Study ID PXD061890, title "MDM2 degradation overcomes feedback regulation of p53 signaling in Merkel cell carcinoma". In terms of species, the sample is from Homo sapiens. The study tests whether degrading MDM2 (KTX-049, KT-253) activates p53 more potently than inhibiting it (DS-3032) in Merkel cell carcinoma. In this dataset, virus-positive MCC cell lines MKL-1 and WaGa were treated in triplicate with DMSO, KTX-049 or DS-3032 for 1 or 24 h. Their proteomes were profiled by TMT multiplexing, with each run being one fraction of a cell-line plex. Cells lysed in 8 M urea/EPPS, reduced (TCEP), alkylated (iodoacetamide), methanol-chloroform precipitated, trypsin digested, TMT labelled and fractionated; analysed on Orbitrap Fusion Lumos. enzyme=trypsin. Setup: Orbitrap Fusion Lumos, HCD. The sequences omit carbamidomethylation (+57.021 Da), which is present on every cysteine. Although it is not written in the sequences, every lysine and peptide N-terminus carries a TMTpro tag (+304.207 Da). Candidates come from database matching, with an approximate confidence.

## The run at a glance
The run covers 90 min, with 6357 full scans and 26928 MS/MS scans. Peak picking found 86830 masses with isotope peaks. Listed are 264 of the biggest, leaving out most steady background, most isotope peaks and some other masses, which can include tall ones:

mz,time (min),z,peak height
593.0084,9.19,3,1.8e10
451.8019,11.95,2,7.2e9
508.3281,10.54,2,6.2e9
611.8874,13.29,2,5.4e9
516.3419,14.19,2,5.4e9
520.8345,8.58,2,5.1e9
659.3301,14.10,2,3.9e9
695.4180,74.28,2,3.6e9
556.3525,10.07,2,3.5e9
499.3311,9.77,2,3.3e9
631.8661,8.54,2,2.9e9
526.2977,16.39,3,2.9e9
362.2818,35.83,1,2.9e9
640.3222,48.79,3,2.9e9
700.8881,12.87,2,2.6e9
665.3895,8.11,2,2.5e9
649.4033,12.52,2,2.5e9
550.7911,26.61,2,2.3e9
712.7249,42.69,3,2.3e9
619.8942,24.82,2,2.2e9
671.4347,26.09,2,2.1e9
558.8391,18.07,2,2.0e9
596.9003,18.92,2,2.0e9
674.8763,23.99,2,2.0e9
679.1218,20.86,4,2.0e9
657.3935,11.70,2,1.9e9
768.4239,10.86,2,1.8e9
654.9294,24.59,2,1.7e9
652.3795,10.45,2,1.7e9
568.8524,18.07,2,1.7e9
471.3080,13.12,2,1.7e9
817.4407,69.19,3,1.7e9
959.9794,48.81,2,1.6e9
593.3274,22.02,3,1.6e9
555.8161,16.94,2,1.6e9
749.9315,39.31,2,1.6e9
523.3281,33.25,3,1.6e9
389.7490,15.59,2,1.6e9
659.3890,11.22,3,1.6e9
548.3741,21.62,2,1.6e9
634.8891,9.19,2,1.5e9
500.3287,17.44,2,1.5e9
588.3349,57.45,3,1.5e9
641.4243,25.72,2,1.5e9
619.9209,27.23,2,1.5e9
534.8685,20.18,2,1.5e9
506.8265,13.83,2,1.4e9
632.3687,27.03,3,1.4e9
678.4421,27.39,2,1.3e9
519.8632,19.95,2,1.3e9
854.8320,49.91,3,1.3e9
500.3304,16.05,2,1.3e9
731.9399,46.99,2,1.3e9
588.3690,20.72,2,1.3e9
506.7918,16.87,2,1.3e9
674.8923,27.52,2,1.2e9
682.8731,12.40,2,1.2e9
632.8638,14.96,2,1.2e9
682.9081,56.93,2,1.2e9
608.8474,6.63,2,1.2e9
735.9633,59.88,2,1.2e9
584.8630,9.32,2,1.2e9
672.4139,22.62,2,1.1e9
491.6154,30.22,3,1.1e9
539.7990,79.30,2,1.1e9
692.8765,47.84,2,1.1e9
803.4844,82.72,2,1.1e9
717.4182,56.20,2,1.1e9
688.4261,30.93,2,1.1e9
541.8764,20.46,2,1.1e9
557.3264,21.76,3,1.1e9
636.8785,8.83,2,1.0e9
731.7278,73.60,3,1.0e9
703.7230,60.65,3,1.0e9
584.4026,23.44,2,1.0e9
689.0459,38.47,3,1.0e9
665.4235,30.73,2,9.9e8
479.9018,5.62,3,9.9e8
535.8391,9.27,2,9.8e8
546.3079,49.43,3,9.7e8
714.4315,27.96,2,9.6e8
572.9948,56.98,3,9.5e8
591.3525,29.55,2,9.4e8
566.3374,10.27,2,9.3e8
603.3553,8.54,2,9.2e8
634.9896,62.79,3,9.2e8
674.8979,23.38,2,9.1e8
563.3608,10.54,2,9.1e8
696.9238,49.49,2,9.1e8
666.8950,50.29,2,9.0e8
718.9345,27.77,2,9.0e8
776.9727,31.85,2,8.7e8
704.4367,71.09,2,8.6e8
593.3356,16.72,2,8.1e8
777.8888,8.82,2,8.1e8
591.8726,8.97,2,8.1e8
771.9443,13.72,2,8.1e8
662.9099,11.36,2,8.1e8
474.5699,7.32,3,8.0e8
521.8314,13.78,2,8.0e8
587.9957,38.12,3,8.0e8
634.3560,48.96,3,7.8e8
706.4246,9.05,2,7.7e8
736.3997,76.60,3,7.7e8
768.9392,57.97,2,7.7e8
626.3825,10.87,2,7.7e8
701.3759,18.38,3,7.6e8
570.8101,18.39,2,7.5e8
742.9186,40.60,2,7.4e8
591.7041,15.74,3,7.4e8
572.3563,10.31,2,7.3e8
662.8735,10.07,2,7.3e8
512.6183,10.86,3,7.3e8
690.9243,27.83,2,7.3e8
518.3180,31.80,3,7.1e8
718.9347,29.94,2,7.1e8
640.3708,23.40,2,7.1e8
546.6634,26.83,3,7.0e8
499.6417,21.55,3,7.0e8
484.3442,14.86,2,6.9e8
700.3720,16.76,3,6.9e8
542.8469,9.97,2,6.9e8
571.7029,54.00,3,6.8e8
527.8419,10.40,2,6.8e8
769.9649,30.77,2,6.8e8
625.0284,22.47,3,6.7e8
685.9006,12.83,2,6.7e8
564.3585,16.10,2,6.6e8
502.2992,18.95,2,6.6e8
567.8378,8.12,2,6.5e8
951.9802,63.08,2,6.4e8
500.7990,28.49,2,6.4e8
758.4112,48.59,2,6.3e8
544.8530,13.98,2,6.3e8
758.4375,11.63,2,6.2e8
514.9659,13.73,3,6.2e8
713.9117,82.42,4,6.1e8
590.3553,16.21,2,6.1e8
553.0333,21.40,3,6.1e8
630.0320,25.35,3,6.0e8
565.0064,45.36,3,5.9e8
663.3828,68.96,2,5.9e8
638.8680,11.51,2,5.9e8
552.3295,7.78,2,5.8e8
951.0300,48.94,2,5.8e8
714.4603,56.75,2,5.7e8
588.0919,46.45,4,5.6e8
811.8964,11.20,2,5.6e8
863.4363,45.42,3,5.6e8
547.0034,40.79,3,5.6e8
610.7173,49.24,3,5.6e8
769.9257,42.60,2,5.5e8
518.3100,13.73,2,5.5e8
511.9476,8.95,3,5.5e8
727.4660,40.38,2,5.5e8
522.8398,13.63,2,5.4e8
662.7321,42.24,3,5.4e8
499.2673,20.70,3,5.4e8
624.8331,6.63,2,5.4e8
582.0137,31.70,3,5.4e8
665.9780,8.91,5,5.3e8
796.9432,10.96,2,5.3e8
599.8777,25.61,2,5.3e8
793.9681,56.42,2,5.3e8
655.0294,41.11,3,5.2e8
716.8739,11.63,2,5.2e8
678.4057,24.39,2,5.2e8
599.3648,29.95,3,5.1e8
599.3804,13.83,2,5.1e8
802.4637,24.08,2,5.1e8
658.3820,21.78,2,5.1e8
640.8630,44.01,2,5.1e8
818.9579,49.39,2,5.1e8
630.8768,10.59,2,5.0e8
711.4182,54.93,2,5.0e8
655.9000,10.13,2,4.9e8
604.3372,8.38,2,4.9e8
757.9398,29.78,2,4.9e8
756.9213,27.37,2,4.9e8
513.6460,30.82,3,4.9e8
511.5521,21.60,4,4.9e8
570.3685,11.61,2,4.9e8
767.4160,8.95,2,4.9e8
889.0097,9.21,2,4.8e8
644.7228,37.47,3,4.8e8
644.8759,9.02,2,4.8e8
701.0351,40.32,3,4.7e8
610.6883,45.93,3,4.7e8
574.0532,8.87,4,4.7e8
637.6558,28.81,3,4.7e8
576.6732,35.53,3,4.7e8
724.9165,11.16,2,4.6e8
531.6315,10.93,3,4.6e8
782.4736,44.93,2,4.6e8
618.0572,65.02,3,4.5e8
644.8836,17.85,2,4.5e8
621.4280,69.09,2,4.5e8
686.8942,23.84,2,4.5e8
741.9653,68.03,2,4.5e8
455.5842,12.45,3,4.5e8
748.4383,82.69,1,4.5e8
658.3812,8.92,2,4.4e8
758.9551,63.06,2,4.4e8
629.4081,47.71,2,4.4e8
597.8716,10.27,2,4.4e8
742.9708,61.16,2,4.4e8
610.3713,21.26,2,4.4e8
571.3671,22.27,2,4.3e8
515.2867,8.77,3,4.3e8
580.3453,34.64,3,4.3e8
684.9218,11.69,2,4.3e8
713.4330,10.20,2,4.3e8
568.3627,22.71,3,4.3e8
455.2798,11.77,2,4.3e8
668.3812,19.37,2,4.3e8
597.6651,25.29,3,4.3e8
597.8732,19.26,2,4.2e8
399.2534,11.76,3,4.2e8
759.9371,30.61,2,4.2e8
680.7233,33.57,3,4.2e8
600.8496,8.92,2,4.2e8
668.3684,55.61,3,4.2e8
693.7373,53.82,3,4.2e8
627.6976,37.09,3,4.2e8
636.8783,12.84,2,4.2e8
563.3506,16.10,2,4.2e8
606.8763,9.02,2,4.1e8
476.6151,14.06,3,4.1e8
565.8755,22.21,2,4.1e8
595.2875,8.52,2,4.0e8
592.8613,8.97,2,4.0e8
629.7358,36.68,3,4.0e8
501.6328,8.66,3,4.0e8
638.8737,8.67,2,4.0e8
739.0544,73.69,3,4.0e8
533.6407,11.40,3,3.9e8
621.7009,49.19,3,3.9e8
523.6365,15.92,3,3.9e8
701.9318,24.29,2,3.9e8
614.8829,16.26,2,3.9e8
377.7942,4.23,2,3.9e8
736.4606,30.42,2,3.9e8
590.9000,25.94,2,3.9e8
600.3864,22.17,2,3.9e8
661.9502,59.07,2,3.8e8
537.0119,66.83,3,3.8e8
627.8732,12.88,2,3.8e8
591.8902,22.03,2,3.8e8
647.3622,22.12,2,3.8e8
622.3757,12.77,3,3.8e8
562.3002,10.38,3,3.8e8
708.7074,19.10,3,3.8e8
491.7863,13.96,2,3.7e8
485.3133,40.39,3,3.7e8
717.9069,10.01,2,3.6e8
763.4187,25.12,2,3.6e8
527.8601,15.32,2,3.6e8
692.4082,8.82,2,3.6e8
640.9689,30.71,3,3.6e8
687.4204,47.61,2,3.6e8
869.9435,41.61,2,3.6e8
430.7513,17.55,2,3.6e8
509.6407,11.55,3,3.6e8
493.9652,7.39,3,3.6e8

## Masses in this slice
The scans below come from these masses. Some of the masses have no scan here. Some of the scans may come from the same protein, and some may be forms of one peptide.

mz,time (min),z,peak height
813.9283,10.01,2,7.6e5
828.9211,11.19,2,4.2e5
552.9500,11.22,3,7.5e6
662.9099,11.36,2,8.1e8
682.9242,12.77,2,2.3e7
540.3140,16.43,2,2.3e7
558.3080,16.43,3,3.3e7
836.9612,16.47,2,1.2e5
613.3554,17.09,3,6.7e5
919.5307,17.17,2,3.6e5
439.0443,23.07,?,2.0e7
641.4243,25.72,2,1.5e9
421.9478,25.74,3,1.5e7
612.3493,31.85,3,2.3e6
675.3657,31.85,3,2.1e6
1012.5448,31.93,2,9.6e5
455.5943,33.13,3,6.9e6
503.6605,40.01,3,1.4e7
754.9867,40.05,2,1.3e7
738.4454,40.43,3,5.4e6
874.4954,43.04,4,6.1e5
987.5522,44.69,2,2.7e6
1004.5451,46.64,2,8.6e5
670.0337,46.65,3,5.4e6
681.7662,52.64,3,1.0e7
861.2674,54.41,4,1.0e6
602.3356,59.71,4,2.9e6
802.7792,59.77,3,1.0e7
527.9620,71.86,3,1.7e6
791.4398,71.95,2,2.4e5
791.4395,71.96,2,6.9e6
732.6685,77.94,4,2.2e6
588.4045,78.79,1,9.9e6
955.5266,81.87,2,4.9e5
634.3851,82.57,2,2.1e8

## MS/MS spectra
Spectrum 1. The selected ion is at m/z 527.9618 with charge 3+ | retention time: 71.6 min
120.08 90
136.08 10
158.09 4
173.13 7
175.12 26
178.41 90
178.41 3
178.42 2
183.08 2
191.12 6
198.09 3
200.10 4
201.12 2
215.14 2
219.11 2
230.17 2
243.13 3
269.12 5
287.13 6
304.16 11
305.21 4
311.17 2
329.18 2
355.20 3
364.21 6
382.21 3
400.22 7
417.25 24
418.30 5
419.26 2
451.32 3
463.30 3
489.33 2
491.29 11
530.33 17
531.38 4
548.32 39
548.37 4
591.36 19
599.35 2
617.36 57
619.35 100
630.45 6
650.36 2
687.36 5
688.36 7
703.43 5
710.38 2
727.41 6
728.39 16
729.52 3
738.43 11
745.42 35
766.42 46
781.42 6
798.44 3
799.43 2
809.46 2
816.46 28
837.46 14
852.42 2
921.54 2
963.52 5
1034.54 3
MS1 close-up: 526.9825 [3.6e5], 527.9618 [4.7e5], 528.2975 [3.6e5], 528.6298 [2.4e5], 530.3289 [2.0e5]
Assignment: WGAFAQSILER
Match confidence: 99%
Runners-up: none in contention
Source protein: DNA topoisomerase 3-alpha (TOP3A, Q13472)
Marked peaks:
120.08: Imm-F
158.09: y1-NH3
173.13: int SI-CO
175.12: y1
191.12: int AF-CO
200.10: int AQ
201.12: int SI
215.14: int LE-CO
219.11: int AF
243.13: int LE
287.13: y2-NH3
304.16: y2
305.21: intact tag
311.17: int QSI-H2O
329.18: int QSI
364.21: y6-H2O²⁺
400.22: y3-NH3
417.25: y3
463.30: a1
491.29: b1
530.33: y4
548.32: b2
591.36: a3
599.35: y5-H2O
617.36: y5
619.35: b3
727.41: y6-H2O
728.39: y6-NH3
738.43: a4
745.42: y6
766.42: b4
798.44: y7-H2O
799.43: y7-NH3
809.46: a5
816.46: y7
837.46: b5
963.52: y8
1034.54: b7-H2O

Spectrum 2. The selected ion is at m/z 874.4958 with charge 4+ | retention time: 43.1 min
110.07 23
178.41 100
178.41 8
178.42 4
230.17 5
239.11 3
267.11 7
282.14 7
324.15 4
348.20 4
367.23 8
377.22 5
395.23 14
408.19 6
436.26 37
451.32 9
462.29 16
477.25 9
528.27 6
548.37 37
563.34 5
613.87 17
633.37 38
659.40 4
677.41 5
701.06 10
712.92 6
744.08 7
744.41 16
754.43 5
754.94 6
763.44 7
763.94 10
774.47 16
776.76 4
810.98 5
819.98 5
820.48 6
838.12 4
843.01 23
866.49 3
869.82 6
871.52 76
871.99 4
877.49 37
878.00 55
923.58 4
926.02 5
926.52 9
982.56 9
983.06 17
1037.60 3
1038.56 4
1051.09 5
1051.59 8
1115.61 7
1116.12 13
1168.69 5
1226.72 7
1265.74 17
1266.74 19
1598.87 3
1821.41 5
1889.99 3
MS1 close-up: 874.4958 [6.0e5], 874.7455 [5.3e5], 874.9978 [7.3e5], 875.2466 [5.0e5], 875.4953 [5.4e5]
Assignment: KADTTTPTTIDPIHEPPSLPPEPK
Match confidence: 99%
Runners-up: none in contention
Source protein: Bromodomain-containing protein 4 (BRD4, O60885)
Marked peaks:
110.07: Imm-H
239.11: int HE-CO
267.11: int HE
282.14: int PPS
324.15: int EPP
348.20: int PIH
395.23: int PPSL
436.26: y5²⁺
451.32: y1
462.29: b3²⁺
477.25: int PIHE
528.27: int PTTID
548.37: y2
563.34: b5²⁺
613.87: b6²⁺
633.37: y9²⁺
659.40: y3-H2O
677.41: y3
701.06: b14³⁺
712.92: b8²⁺
744.08: b15³⁺
744.41: b15³⁺ isotope
754.43: b9-H2O²⁺
754.94: b9-H2O²⁺ isotope
763.44: b9²⁺
763.94: b9²⁺ isotope
774.47: y4
810.98: b10-H2O²⁺
819.98: b10²⁺
820.48: b10²⁺ isotope
871.52: y5
877.49: b11²⁺
878.00: b11²⁺ isotope
923.58: b3
926.02: b12²⁺
926.52: b12²⁺ isotope
982.56: b13²⁺
983.06: b13²⁺ isotope
1051.09: b14²⁺
1051.59: b14²⁺ isotope
1115.61: b15²⁺
1116.12: b15²⁺ isotope
1168.69: y8
1226.72: b6
1265.74: y9
1266.74: y9 isotope

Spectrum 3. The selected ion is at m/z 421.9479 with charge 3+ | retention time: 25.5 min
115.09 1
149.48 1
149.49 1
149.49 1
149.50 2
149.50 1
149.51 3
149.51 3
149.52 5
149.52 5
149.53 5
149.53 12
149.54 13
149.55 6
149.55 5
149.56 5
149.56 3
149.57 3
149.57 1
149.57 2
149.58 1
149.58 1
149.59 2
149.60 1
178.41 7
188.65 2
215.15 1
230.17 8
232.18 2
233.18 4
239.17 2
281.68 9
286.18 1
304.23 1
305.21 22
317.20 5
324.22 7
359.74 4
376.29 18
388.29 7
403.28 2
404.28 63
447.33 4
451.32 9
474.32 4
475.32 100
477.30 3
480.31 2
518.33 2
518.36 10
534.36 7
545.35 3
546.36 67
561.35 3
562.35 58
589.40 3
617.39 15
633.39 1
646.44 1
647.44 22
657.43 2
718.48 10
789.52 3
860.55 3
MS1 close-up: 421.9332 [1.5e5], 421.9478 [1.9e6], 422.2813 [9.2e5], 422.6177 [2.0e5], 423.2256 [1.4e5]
Assignment: VAAALT[-18.0106]K
Match confidence: 90%
Runners-up: none in contention
Source protein: Hemoglobin subunit alpha (HBA, P01966, Bos taurus) (or a close relative), a common contaminant
Marked peaks:
305.21: intact tag
324.22: y3²⁺
359.74: y4²⁺
376.29: a1
404.28: b1
447.33: a2
451.32: y1
475.32: b2
518.36: a3
534.36: y2
546.36: b3
589.40: a4
617.39: b4
647.44: y3
718.48: y4
789.52: y5
860.55: y6

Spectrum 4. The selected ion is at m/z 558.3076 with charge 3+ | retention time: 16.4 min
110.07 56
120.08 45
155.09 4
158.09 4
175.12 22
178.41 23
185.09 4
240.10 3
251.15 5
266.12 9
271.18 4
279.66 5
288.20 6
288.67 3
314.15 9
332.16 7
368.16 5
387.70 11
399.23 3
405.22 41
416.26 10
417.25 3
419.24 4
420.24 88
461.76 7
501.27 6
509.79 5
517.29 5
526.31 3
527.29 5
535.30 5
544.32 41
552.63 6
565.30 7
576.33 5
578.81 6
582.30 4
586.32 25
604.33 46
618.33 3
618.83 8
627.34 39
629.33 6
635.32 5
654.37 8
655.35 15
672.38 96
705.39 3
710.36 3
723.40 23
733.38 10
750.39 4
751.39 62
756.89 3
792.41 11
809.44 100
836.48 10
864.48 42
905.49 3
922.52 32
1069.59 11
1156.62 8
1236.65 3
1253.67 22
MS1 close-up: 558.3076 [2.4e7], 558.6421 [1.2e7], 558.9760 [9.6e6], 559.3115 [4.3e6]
Assignment: DPSFLHQQQLR
Match confidence: 99%
Runners-up: none in contention
Source protein: a variant or close relative of Isoform 5 of Nuclear factor 1 B-type (NFIB, O00712-5)
Marked peaks:
110.07: Imm-H
120.08: Imm-F
158.09: y1-NH3
175.12: y1
185.09: int PS
251.15: int LH
266.12: int HQ
271.18: y2-NH3
288.20: y2
314.15: int PSF-H2O
332.16: int PSF
399.23: y3-NH3
405.22: y6²⁺
416.26: y3
420.24: b1
461.76: y7²⁺
501.27: b6²⁺
517.29: b2
526.31: y4-H2O
527.29: y4-NH3
535.30: y8²⁺
544.32: y4
552.63: parent-NH3³⁺
565.30: b7²⁺
576.33: a3
578.81: y9²⁺
582.30: int PSFLH
586.32: b3-H2O
604.33: b3
618.33: y10-H2O²⁺
618.83: y10-NH3²⁺
627.34: y10²⁺
629.33: b8²⁺
655.35: y5-NH3
672.38: y5
710.36: int PSFLHQ
723.40: a4
733.38: b4-H2O
751.39: b4
792.41: y6-NH3
809.44: y6
836.48: a5
864.48: b5
905.49: y7-NH3
922.52: y7
1069.59: y8
1156.62: y9
1236.65: y10-NH3
1253.67: y10

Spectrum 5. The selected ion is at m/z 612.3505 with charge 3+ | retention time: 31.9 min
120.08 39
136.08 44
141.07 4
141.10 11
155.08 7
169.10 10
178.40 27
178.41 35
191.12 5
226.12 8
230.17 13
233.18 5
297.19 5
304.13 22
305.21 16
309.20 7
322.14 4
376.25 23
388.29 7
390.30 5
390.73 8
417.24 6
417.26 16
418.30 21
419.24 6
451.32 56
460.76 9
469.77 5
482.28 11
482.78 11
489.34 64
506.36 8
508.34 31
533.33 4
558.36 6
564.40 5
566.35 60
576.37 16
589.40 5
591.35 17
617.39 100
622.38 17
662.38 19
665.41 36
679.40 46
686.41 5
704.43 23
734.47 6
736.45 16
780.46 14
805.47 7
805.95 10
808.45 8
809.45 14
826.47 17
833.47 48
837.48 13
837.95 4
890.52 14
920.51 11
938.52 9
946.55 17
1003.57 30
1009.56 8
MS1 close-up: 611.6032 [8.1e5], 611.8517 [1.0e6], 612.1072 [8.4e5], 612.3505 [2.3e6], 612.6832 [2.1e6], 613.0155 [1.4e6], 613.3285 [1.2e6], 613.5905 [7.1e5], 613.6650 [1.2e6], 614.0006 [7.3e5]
Assignment: ALQYGTAFGNGK
Match confidence: 99%
Runners-up: none in contention
Source protein: Phospholipid-transporting ATPase IA (ATP8A1, Q9Y2Q0)
Marked peaks:
120.08: Imm-F
136.08: Imm-Y
304.13: int YGT-H2O
305.21: intact tag
322.14: int YGT
376.25: b1
451.32: y1
489.34: b2
508.34: y2
589.40: a3
617.39: b3
622.38: y3
662.38: y4-NH3
679.40: y4
780.46: b4
809.45: y5-NH3
826.47: y5
837.48: b5
920.51: b6-H2O
938.52: b6
1009.56: b7

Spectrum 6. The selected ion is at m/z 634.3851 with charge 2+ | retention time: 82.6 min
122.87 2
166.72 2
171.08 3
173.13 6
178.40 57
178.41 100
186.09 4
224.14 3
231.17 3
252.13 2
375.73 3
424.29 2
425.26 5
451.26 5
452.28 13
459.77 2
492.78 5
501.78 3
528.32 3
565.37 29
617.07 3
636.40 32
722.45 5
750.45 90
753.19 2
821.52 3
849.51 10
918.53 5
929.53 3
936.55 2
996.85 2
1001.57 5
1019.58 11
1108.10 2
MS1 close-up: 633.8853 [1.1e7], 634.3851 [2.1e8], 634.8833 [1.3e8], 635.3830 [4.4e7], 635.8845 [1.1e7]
Assignment: FLANVSTVL
Match confidence: 99%
Runners-up: none in contention
Source protein: Hemoglobin subunit alpha (HBA, P01966, Bos taurus) (or a close relative), a common contaminant
Marked peaks:
186.09: int AN
231.17: y2
424.29: a1
452.28: b1
565.37: b2
636.40: b3
722.45: a4
750.45: b4
821.52: a5
849.51: b5
918.53: b6-H2O
936.55: b6
1019.58: b7-H2O

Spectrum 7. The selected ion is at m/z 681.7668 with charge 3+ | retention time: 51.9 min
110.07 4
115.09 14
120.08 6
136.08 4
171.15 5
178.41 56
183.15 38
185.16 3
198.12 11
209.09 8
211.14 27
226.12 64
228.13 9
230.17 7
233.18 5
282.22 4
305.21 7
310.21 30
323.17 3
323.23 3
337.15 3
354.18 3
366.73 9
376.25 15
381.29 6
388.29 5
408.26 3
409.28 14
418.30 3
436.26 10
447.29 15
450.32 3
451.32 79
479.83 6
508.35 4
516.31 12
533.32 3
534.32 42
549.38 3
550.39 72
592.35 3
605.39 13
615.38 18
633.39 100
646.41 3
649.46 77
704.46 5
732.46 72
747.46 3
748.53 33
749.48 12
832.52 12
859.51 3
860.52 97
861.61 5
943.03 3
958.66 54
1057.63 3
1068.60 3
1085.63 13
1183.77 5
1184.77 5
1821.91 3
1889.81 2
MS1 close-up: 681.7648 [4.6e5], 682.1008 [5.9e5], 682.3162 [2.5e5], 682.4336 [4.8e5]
Assignment: AASVVQPQPLVVVK
Match confidence: 99%
Runners-up: none in contention
Source protein: Bromodomain-containing protein 4 (BRD4, O60885)
Marked peaks:
183.15: int PL-CO
198.12: int QP-CO
211.14: int PL
226.12: int QP
228.13: int VQ
305.21: intact tag
310.21: int PLV
323.17: int PQP
354.18: int QPQ
376.25: b1
409.28: int PLVV
436.26: int PQPL
447.29: b2
451.32: y1
479.83: y6²⁺
508.35: int PLVVV
516.31: b3-H2O
534.32: b3
550.39: y2
605.39: a4
615.38: b4-H2O
633.39: b4
649.46: y3
704.46: a5
732.46: b5
748.53: y4
832.52: a6
860.52: b6
861.61: y5
958.66: y6
1057.63: a8
1068.60: b8-NH3
1085.63: b8
1183.77: y8
1184.77: y8 isotope

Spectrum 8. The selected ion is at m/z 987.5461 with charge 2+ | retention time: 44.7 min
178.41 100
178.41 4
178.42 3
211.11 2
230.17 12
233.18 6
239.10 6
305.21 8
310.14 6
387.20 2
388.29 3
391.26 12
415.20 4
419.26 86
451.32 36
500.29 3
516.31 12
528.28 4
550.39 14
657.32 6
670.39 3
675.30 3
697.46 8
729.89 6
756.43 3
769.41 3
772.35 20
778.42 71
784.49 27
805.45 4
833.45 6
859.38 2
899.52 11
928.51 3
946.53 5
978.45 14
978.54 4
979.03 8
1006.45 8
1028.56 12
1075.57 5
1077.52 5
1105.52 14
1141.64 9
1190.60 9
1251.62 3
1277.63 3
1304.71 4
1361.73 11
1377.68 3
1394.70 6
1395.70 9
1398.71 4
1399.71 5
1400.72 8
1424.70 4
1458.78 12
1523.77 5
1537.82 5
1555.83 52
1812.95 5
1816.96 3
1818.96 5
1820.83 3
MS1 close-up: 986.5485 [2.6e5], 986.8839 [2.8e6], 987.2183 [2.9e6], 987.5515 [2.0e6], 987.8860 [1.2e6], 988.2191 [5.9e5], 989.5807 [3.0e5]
Assignment: NPPGYLEDSFVK
Match confidence: 99%
Runners-up: none in contention
Source protein: Nuclear factor 1 B-type (NFIB, O00712)
Marked peaks:
305.21: intact tag
391.26: a1
415.20: int PPGY
419.26: b1
451.32: y1
516.31: b2
528.28: int PPGYL
550.39: y2
657.32: int PPGYLE
670.39: b4
675.30: int PGYLED
697.46: y3
729.89: y10²⁺
769.41: y11-H2O²⁺
778.42: y11²⁺
784.49: y4
805.45: a5
833.45: b5
899.52: y5
946.53: b6
978.54: parent-H2O²⁺
979.03: parent-NH3²⁺
1028.56: y6
1075.57: b7
1141.64: y7
1190.60: b8
1277.63: b9
1304.71: y8
1361.73: y9
1424.70: b10
1458.78: y10
1523.77: b11
1537.82: y11-H2O
1555.83: y11

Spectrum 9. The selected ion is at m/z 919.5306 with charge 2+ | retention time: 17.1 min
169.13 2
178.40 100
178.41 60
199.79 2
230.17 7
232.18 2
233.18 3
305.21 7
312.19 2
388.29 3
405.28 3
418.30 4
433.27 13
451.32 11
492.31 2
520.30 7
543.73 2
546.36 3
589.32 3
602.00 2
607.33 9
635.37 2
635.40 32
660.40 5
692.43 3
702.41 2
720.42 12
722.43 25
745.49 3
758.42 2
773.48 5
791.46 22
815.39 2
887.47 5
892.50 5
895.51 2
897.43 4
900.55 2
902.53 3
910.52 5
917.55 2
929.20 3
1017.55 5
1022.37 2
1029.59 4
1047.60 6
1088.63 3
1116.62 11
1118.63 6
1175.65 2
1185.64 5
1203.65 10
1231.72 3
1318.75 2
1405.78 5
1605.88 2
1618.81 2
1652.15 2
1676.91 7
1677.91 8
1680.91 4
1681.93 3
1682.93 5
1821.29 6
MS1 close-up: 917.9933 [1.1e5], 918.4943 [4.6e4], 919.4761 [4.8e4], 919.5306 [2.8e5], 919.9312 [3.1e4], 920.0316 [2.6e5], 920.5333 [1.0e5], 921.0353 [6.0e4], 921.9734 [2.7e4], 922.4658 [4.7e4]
Assignment: QSSLAEPVSPSK
Match confidence: 99%
Runners-up: none in contention
Source protein: A-kinase anchor protein 10, mitochondrial (AKAP10, O43572)
Marked peaks:
305.21: intact tag
405.28: a1
433.27: b1
451.32: y1
492.31: a2
520.30: b2
589.32: b3-H2O
607.33: b3
635.40: y3
692.43: a4
702.41: b4-H2O
720.42: b4
722.43: y4
791.46: b5
900.55: y6-H2O
910.52: parent-H2O²⁺
1017.55: b7
1029.59: y7-H2O
1047.60: y7
1088.63: a8
1116.62: b8
1118.63: y8
1175.65: a9
1185.64: b9-H2O
1203.65: b9
1231.72: y9
1318.75: y10
1405.78: y11

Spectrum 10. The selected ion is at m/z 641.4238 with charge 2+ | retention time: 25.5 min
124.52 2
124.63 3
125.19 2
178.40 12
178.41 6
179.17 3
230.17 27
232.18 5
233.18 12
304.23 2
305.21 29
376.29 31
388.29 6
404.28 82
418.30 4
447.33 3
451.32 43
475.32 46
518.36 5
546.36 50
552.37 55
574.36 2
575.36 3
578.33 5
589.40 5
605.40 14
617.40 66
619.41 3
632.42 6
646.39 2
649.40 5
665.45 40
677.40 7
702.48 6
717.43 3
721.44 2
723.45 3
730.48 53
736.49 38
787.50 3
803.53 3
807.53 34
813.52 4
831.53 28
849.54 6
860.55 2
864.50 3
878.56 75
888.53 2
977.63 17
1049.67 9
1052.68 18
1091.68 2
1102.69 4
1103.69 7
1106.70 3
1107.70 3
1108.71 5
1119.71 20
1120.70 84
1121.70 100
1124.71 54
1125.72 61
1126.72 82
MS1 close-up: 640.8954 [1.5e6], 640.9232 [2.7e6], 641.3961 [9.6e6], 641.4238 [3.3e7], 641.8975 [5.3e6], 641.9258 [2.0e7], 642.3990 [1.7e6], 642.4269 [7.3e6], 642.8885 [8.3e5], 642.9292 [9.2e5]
Assignment: VAAAITK
Match confidence: 50%
Runners-up: VAAALTK [50%]
These differ only by I and L, which have the same mass.
Source protein: Hemoglobin subunit alpha (HBA, P01966, Bos taurus) (or a close relative), a common contaminant
Marked peaks for the leading candidate:
305.21: intact tag
376.29: a1
404.28: b1
447.33: a2
451.32: y1
475.32: b2
518.36: a3
546.36: b3
552.37: y2
589.40: a4
617.40: b4
632.42: parent-H2O²⁺
665.45: y3
702.48: a5
730.48: b5
736.49: y4
803.53: a6
807.53: y5
813.52: b6-H2O
831.53: b6
860.55: y6-H2O
878.56: y6

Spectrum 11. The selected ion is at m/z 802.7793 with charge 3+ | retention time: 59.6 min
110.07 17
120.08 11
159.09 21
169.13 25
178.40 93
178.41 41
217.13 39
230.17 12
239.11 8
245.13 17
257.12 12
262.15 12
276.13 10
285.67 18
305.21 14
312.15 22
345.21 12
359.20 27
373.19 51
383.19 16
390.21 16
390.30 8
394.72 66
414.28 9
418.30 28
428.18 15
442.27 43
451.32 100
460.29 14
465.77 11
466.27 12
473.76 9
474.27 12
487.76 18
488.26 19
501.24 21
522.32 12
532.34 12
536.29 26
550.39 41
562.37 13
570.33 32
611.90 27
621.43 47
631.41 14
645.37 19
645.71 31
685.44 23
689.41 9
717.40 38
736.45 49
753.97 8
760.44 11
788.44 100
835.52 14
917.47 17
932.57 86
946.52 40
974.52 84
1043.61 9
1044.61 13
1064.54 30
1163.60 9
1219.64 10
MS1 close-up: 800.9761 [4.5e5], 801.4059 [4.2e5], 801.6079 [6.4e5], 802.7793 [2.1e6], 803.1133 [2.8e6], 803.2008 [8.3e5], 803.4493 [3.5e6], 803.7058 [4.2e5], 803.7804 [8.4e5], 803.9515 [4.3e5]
Assignment: HQFAWPFQQPVDAVK
Match confidence: 99%
Runners-up: none in contention
Source protein: Bromodomain-containing protein 4 (BRD4, O60885)
Marked peaks:
110.07: Imm-H
120.08: Imm-F
159.09: Imm-W
217.13: int PF-CO
245.13: int PF
257.12: int QQ
276.13: int QF
285.67: b2²⁺
305.21: intact tag
312.15: int PVD
359.20: b3²⁺
373.19: int PFQ
383.19: int PVDA
394.72: b4²⁺
414.28: a1
442.27: b1
451.32: y1
487.76: b5²⁺
488.26: b5²⁺ isotope
501.24: int PFQQ
536.29: b6²⁺
550.39: y2
570.33: b2
621.43: y3
689.41: a3
717.40: b3
736.45: y4
760.44: a4
788.44: b4
835.52: y5
932.57: y6
946.52: a5
974.52: b5
1043.61: y7-NH3
Likely interfering peptide: KVTSVVFHPSQDLVFSASPDATIR (4+, m/z 803.20): y4 460.29, y9 917.47, y10 1064.54, y11 1163.60

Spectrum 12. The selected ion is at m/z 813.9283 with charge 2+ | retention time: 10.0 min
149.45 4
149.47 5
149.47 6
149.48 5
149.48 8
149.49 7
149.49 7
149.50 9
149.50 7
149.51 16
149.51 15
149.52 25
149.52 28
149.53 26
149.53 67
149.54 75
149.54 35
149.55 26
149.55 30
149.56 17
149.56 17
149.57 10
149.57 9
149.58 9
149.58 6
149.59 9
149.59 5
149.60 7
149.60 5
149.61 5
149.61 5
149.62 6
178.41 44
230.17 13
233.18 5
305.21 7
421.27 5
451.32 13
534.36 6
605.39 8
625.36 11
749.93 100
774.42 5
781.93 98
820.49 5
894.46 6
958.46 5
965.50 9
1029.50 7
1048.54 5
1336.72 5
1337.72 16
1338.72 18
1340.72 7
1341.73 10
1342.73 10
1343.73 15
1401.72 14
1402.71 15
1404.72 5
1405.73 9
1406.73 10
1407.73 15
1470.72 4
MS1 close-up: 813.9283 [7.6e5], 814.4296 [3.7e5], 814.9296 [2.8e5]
Assignment: GSM[+15.9949]FSQAM[+15.9949]K
Match confidence: 90%
Runners-up: none in contention
Source protein: A-kinase anchor protein 10, mitochondrial (AKAP10, O43572)
Marked peaks:
305.21: intact tag
421.27: a2
451.32: y1
534.36: y2-CH4SO
605.39: y3-CH4SO
781.93: parent-CH4SO²⁺
820.49: y5-CH4SO
894.46: b6-CH4SO
958.46: b6
965.50: b7-CH4SO
1029.50: b7

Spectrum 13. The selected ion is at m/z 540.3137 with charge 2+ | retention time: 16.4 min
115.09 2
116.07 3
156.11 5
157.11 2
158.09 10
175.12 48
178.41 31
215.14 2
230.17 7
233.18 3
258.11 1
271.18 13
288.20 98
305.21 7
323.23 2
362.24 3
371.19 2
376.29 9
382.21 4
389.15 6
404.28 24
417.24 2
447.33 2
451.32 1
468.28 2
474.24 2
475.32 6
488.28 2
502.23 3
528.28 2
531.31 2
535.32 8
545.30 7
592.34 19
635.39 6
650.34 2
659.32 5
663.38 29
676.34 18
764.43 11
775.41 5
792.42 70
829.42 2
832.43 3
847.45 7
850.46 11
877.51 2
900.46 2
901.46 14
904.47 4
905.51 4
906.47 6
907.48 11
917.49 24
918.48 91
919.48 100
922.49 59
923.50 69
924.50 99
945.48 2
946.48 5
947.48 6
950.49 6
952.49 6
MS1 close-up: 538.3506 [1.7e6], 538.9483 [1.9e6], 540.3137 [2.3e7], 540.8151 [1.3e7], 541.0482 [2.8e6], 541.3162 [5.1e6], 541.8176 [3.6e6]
Assignment: VMGAEIR
Match confidence: 85%
Runners-up: VMGAELR [10%]
These differ only by I and L, which have the same mass.
Source protein: Myosin light polypeptide 6 (MYL6, P60660) (or a close relative)
Marked peaks for the leading candidate:
157.11: y1-H2O
158.09: y1-NH3
175.12: y1
258.11: int GAE
271.18: y2-NH3
288.20: y2
305.21: intact tag
371.19: int GAEI
376.29: a1
389.15: int MGAE
404.28: b1
417.24: y3
488.28: y4
528.28: y5-NH3
531.31: parent-H2O²⁺
535.32: b2
545.30: y5
592.34: b3
635.39: a4
659.32: y6-NH3
663.38: b4
676.34: y6
764.43: a5
792.42: b5
877.51: a6
905.51: b6

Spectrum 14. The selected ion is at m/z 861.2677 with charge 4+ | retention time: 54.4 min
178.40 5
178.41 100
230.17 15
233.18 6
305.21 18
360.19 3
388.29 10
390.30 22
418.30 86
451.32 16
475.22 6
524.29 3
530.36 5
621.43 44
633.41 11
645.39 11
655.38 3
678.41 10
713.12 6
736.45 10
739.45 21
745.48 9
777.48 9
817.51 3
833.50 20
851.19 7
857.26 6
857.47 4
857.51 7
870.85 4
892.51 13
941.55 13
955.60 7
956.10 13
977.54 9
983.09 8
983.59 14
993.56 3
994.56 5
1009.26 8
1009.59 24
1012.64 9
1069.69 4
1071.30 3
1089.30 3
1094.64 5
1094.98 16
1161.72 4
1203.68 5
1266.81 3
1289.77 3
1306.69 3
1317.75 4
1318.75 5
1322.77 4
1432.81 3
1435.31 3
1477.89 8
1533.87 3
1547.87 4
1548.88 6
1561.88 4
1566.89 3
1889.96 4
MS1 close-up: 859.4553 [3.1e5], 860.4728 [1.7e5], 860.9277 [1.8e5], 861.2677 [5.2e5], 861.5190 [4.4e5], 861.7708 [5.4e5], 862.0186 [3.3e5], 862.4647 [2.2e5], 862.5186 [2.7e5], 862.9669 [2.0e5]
Assignment: IPYVDTQGQLIKPDKPN[+0.9840]GIK
Match confidence: 99%
Runners-up: none in contention
Source protein: UDP-N-acetylhexosamine pyrophosphorylase (UAP1, Q16222)
Marked peaks:
305.21: intact tag
360.19: int PYV
390.30: a1
418.30: b1
451.32: y1
475.22: int PYVD
530.36: int KP
621.43: y3
633.41: y6²⁺
645.39: int KPD
678.41: b3
736.45: y4
739.45: y8²⁺
777.48: b4
833.50: y5
857.47: int PDKPN[+0.9840]
892.51: b5
955.60: y9²⁺
956.10: y9²⁺ isotope
983.09: b12²⁺
983.59: b12²⁺ isotope
993.56: b6
1306.69: b9
1477.89: y8

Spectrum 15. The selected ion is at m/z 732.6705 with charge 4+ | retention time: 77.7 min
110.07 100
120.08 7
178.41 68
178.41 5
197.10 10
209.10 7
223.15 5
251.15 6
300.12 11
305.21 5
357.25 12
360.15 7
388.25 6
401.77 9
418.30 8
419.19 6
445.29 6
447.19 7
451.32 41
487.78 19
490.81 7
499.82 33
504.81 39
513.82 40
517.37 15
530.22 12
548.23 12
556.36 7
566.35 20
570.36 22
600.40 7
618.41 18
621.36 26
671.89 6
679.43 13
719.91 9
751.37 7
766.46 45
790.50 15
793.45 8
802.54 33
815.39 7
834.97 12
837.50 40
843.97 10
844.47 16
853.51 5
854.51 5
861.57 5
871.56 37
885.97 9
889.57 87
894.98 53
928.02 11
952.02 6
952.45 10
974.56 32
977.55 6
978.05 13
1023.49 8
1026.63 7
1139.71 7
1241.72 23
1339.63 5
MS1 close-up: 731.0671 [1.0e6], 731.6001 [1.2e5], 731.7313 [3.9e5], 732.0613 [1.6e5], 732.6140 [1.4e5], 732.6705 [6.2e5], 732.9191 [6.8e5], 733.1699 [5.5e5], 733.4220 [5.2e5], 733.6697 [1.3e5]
Assignment: LVTLASHLPSDFTPAVHASLDK
Match confidence: 99%
Runners-up: none in contention
Source protein: Hemoglobin subunit alpha (HBA, P01966, Bos taurus) (or a close relative), a common contaminant
Marked peaks:
110.07: Imm-H
120.08: Imm-F
209.10: int HA
223.15: int HL-CO
251.15: int HL
300.12: int PSD
305.21: intact tag
418.30: b1
447.19: int PSDF
451.32: y1
487.78: y6²⁺
504.81: b7-H2O²⁺
513.82: b7²⁺
517.37: b2
548.23: int PSDFT
566.35: y2
570.36: b8²⁺
600.40: b3-H2O
618.41: b3
621.36: y9²⁺
671.89: y10²⁺
679.43: y3
719.91: b11²⁺
766.46: y4
793.45: b12²⁺
802.54: b5
834.97: b13-H2O²⁺
837.50: y5
843.97: b13²⁺
844.47: b13²⁺ isotope
861.57: a6
871.56: b6-H2O
885.97: y14-H2O²⁺
889.57: b6
894.98: y14²⁺
928.02: b15²⁺
974.56: y6
977.55: b16²⁺
978.05: b16²⁺ isotope
1026.63: b7
1139.71: b8
1241.72: y9

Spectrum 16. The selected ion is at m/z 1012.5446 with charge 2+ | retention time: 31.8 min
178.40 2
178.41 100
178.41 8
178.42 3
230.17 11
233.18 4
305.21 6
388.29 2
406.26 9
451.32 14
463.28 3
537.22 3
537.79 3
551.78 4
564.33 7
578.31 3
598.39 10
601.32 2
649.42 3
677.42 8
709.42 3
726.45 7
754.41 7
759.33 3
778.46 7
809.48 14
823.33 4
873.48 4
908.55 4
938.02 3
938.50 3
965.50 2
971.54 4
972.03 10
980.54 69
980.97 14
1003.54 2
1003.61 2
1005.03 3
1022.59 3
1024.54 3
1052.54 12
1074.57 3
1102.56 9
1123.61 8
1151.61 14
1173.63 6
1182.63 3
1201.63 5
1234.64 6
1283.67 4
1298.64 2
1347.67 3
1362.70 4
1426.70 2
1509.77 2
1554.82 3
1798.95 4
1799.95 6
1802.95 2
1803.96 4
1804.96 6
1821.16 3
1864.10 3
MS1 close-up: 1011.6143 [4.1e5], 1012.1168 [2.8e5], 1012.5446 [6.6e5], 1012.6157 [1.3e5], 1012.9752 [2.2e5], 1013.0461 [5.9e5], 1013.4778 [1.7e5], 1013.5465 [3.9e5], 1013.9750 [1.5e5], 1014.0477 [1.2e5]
Assignment: TGTLTCNVM[+15.9949]QFK
Match confidence: 99%
Runners-up: none in contention
Source protein: Phospholipid-transporting ATPase IA (ATP8A1, Q9Y2Q0)
Marked peaks:
305.21: intact tag
406.26: b1
451.32: y1
463.28: b2
564.33: b3
598.39: y2
649.42: a4
677.42: b4
709.42: y3-NH3
726.45: y3
778.46: b5
809.48: y4-CH4SO
873.48: y4
908.55: y5-CH4SO
938.50: b6
980.54: parent-CH4SO²⁺
1003.54: parent-H2O²⁺
1022.59: y6-CH4SO
1024.54: a7
1052.54: b7
1123.61: a8
1151.61: b8
1182.63: y7-CH4SO
1234.64: b9-CH4SO
1283.67: y8-CH4SO
1298.64: b9
1347.67: y8
1362.70: b10-CH4SO
1426.70: b10
1509.77: b11-CH4SO
1554.82: y11-CH4SO

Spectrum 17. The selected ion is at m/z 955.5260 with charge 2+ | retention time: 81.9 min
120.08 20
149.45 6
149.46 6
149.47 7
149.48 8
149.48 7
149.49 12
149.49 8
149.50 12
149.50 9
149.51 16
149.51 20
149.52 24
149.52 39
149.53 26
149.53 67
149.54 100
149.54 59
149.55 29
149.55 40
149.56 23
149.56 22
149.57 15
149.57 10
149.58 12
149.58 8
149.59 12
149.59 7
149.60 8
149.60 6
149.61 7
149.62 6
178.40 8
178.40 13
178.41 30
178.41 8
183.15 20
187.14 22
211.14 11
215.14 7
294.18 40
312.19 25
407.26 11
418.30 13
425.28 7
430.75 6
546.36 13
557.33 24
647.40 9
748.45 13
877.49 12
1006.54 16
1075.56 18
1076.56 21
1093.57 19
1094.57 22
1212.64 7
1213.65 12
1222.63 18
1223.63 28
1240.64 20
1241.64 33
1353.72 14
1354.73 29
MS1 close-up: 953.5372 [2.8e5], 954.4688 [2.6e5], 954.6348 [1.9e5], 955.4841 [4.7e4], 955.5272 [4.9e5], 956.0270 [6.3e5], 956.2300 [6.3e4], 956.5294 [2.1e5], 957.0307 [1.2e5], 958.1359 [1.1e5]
Assignment: unknown

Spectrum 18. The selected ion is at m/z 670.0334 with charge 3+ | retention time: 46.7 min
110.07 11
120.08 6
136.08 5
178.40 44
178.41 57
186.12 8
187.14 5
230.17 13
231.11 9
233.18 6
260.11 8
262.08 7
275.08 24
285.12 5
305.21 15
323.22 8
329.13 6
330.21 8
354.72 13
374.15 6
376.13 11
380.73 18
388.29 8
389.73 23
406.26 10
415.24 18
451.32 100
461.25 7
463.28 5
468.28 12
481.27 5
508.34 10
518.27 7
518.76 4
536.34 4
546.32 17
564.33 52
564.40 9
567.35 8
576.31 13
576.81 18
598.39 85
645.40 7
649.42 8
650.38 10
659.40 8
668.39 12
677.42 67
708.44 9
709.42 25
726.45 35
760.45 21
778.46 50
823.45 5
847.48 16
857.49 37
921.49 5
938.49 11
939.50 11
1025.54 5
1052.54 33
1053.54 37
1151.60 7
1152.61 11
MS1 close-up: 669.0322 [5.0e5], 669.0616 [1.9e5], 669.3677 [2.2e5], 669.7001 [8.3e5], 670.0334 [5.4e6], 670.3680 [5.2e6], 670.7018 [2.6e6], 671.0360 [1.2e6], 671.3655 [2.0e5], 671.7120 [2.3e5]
Relative to scan 16, the neutral mass is about 16.00 Da lighter. The peaks in common include scan 16's b4, b5, b6, b7, b8, y1, y2 and y3. Shifted by that mass: that scan's y4 to 857.49.
Assignment: TGTLTCNVMQFK
Match confidence: 99%
Runners-up: none in contention
Source protein: Phospholipid-transporting ATPase IA (ATP8A1, Q9Y2Q0)
Marked peaks:
120.08: Imm-F
260.11: int MQ
262.08: int TC
275.08: int CN
305.21: intact tag
374.15: int CNV
376.13: int TCN
406.26: b1
451.32: y1
463.28: b2
536.34: a3
546.32: b3-H2O
564.33: b3
598.39: y2
649.42: a4
659.40: b4-H2O
677.42: b4
708.44: y3-H2O
709.42: y3-NH3
726.45: y3
760.45: b5-H2O
778.46: b5
857.49: y4
938.49: b6
939.50: b6 isotope
1052.54: b7
1053.54: b7 isotope
1151.60: b8

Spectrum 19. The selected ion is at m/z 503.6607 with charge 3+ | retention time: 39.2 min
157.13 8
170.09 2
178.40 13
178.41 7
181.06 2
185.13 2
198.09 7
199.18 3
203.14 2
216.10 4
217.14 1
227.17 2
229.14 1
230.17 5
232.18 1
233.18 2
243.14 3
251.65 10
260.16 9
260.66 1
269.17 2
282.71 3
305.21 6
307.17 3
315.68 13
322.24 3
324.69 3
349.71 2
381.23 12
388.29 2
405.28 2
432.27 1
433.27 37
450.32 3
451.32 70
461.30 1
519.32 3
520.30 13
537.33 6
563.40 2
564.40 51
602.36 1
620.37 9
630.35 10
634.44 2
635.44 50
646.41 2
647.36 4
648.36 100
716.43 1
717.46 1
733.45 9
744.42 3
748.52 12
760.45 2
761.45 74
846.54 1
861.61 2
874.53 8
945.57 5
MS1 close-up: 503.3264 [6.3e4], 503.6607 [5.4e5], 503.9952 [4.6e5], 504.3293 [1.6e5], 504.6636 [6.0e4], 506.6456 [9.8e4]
Assignment: QSQLLALK
Match confidence: 99%
Runners-up: none in contention
Source protein: CDK5 regulatory subunit-associated protein 3 (CDK5RAP3, Q96JB5)
Marked peaks:
157.13: int LA-CO
185.13: int LA
198.09: int SQ-H2O
199.18: int LL-CO
216.10: int SQ
227.17: int LL
282.71: y2²⁺
305.21: intact tag
405.28: a1
433.27: b1
451.32: y1
520.30: b2
564.40: y2
620.37: a3
630.35: b3-H2O
635.44: y3
648.36: b3
733.45: a4
744.42: b4-NH3
748.52: y4
761.45: b4
846.54: a5
861.61: y5
874.53: b5
945.57: b6

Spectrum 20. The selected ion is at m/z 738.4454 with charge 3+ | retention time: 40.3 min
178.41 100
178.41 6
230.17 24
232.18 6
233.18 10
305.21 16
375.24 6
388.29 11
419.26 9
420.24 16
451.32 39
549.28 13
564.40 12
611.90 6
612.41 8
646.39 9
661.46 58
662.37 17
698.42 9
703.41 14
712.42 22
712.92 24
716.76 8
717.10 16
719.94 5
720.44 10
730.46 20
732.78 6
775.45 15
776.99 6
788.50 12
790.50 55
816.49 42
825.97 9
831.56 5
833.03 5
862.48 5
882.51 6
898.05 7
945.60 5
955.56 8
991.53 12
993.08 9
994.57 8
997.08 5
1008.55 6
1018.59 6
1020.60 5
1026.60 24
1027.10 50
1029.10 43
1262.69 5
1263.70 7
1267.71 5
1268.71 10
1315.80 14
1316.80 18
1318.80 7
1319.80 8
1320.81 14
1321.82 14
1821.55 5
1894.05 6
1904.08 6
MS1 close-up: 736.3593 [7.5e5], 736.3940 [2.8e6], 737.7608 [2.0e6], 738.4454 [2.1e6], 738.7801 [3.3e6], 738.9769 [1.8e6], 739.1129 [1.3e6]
Assignment: DELLSEKPEIK
Match confidence: 99%
Runners-up: none in contention
Source protein: Nuclear factor 1 B-type (NFIB, O00712)
Marked peaks:
305.21: intact tag
420.24: b1
451.32: y1
549.28: b2
564.40: y2
611.90: y5²⁺
612.41: y5²⁺ isotope
662.37: b3
703.41: b7-H2O²⁺
712.42: b7²⁺
712.92: b7²⁺ isotope
719.94: y7²⁺
732.78: parent-NH3³⁺
775.45: b4
790.50: y4
833.03: y9²⁺
862.48: b5
991.53: b6

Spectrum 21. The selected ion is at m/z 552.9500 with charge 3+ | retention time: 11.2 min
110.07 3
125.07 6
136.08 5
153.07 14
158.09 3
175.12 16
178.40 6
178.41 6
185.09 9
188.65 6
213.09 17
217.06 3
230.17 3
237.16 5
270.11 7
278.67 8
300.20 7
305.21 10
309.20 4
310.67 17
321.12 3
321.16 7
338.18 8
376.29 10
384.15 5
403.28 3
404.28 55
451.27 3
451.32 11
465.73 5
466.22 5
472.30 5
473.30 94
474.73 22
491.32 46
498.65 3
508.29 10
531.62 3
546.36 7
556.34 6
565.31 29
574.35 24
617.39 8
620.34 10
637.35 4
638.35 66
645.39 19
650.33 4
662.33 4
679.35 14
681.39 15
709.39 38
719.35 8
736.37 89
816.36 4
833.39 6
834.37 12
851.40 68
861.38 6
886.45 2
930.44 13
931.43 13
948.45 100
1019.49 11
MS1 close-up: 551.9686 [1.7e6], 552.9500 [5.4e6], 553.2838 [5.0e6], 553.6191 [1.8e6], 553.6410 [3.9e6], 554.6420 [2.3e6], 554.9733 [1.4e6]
Assignment: VSM[+15.9949]APDGNGGLYR
Match confidence: 99%
Runners-up: none in contention
Source protein: UDP-N-acetylhexosamine pyrophosphorylase (UAP1, Q16222)
Marked peaks:
136.08: Imm-Y
158.09: y1-NH3
175.12: y1
185.09: int PD-CO
213.09: int PD
270.11: int PDG
305.21: intact tag
321.16: y2-NH3
338.18: y2
376.29: a1
384.15: int PDGN
404.28: b1
451.27: y3
465.73: y9-H2O²⁺
466.22: y9-NH3²⁺
473.30: b2-H2O
474.73: y9²⁺
491.32: b2
508.29: y4
531.62: parent-CH4SO³⁺
565.31: y5
574.35: b3-CH4SO
620.34: b3-H2O
638.35: b3
645.39: b4-CH4SO
662.33: y6-NH3
679.35: y6
681.39: a4
709.39: b4
719.35: y7-NH3
736.37: y7
833.39: y8-H2O
834.37: y8-NH3
851.40: y8
930.44: y9-H2O
931.43: y9-NH3
948.45: y9
1019.49: y10

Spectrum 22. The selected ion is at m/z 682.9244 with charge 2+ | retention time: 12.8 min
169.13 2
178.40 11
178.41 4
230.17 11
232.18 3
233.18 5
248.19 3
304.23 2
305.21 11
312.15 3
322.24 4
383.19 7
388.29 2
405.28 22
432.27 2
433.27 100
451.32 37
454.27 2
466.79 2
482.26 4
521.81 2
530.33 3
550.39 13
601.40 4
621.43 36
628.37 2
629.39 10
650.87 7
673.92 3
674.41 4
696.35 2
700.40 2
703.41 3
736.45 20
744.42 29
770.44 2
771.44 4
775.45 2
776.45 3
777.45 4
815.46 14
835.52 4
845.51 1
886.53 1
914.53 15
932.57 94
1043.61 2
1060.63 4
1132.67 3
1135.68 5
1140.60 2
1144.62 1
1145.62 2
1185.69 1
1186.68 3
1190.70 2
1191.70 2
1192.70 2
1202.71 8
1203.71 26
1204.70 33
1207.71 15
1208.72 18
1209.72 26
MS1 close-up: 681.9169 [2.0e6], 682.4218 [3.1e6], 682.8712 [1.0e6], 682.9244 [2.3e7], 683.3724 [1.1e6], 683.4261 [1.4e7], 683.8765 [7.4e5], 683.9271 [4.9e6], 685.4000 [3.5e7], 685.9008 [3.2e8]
Against scan 11, this peptide measures about 1041.48 Da lighter. Recurring here: scan 11's y1, y2, y3, y4, y5 and y6.
Assignment: QPVDAVK
Match confidence: 99%
Runners-up: none in contention
Source protein: Bromodomain-containing protein 4 (BRD4, O60885) (or a close relative)
Marked peaks:
305.21: intact tag
312.15: int PVD
383.19: int PVDA
405.28: a1
433.27: b1
451.32: y1
466.79: y6²⁺
482.26: int PVDAV
530.33: b2
550.39: y2
601.40: a3
621.43: y3
629.39: b3
673.92: parent-H2O²⁺
674.41: parent-NH3²⁺
736.45: y4
744.42: b4
815.46: b5
835.52: y5
886.53: a6
914.53: b6
932.57: y6

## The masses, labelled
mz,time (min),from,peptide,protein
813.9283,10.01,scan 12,GSM[+15.9949]FSQAM[+15.9949]K,AKAP10
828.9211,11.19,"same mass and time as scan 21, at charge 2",VSM[+15.9949]APDGNGGLYR,UAP1
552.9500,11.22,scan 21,VSM[+15.9949]APDGNGGLYR,UAP1
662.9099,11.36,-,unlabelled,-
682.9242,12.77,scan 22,QPVDAVK,BRD4 (or a close relative)
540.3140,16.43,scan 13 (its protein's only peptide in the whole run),VMGAEIR,MYL6 (or a close relative) (rests on one peptide)
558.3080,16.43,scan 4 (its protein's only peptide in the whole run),DPSFLHQQQLR,a variant or close relative of NFIB (rests on one peptide)
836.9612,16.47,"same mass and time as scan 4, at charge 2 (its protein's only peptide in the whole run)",DPSFLHQQQLR,a variant or close relative of NFIB (rests on one peptide)
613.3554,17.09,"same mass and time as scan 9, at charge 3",QSSLAEPVSPSK,AKAP10
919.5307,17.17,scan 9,QSSLAEPVSPSK,AKAP10
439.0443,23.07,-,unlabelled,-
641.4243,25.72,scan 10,VAAAITK (I or L uncertain),"HBA of Bos taurus (or a close relative), a contaminant"
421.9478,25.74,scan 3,VAAALT[-18.0106]K,"HBA of Bos taurus (or a close relative), a contaminant"
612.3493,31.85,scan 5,ALQYGTAFGNGK,ATP8A1
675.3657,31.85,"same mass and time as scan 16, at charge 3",TGTLTCNVM[+15.9949]QFK,ATP8A1
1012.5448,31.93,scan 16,TGTLTCNVM[+15.9949]QFK,ATP8A1
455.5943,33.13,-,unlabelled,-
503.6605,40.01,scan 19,QSQLLALK,CDK5RAP3
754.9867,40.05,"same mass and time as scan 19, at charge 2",QSQLLALK,CDK5RAP3
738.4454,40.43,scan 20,DELLSEKPEIK,NFIB
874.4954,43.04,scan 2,KADTTTPTTIDPIHEPPSLPPEPK,BRD4
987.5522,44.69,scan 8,NPPGYLEDSFVK,NFIB
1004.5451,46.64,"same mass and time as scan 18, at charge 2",TGTLTCNVMQFK,ATP8A1
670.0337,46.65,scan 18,TGTLTCNVMQFK,ATP8A1
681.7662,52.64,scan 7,AASVVQPQPLVVVK,BRD4
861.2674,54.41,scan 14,IPYVDTQGQLIKPDKPN[+0.9840]GIK,UAP1
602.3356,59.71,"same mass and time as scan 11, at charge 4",HQFAWPFQQPVDAVK,BRD4
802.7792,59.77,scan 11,HQFAWPFQQPVDAVK,BRD4
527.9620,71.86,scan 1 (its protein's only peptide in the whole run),WGAFAQSILER,TOP3A (rests on one peptide)
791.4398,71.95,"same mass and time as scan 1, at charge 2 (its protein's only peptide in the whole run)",WGAFAQSILER,TOP3A (rests on one peptide)
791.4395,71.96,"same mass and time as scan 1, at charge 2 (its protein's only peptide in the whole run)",WGAFAQSILER,TOP3A (rests on one peptide)
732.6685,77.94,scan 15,LVTLASHLPSDFTPAVHASLDK,"HBA of Bos taurus (or a close relative), a contaminant"
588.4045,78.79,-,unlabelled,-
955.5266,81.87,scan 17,unlabelled,-
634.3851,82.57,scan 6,FLANVSTVL,"HBA of Bos taurus (or a close relative), a contaminant"

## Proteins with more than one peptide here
- Scans 2, 7, 11 and 22: 4 peptides of Bromodomain-containing protein 4 (BRD4, O60885). These scans cover residues 77-91, 291-314 and 1098-1111 of its 1362 residues. 1 of the peptides could also come from a close relative.
- Scans 3, 6, 10 and 15: 4 peptides of Hemoglobin subunit alpha (HBA, P01966, Bos taurus), a common contaminant. These scans cover residues 63-69 and 107-137 of its 142 residues.
- Scans 5, 16 and 18: 2 peptides of Phospholipid-transporting ATPase IA (ATP8A1, Q9Y2Q0). These scans cover residues 411-422 and 962-973 of its 1164 residues.
- Scans 8 and 20: 2 peptides of Nuclear factor 1 B-type (NFIB, O00712). These scans cover residues 59-69 and 203-214 of its 420 residues.
- Scans 9 and 12: 2 peptides of A-kinase anchor protein 10, mitochondrial (AKAP10, O43572). These scans cover residues 179-190 and 612-620 of its 662 residues.
- Scans 14 and 21: 2 peptides of UDP-N-acetylhexosamine pyrophosphorylase (UAP1, Q16222). These scans cover residues 216-228 and 358-377 of its 522 residues.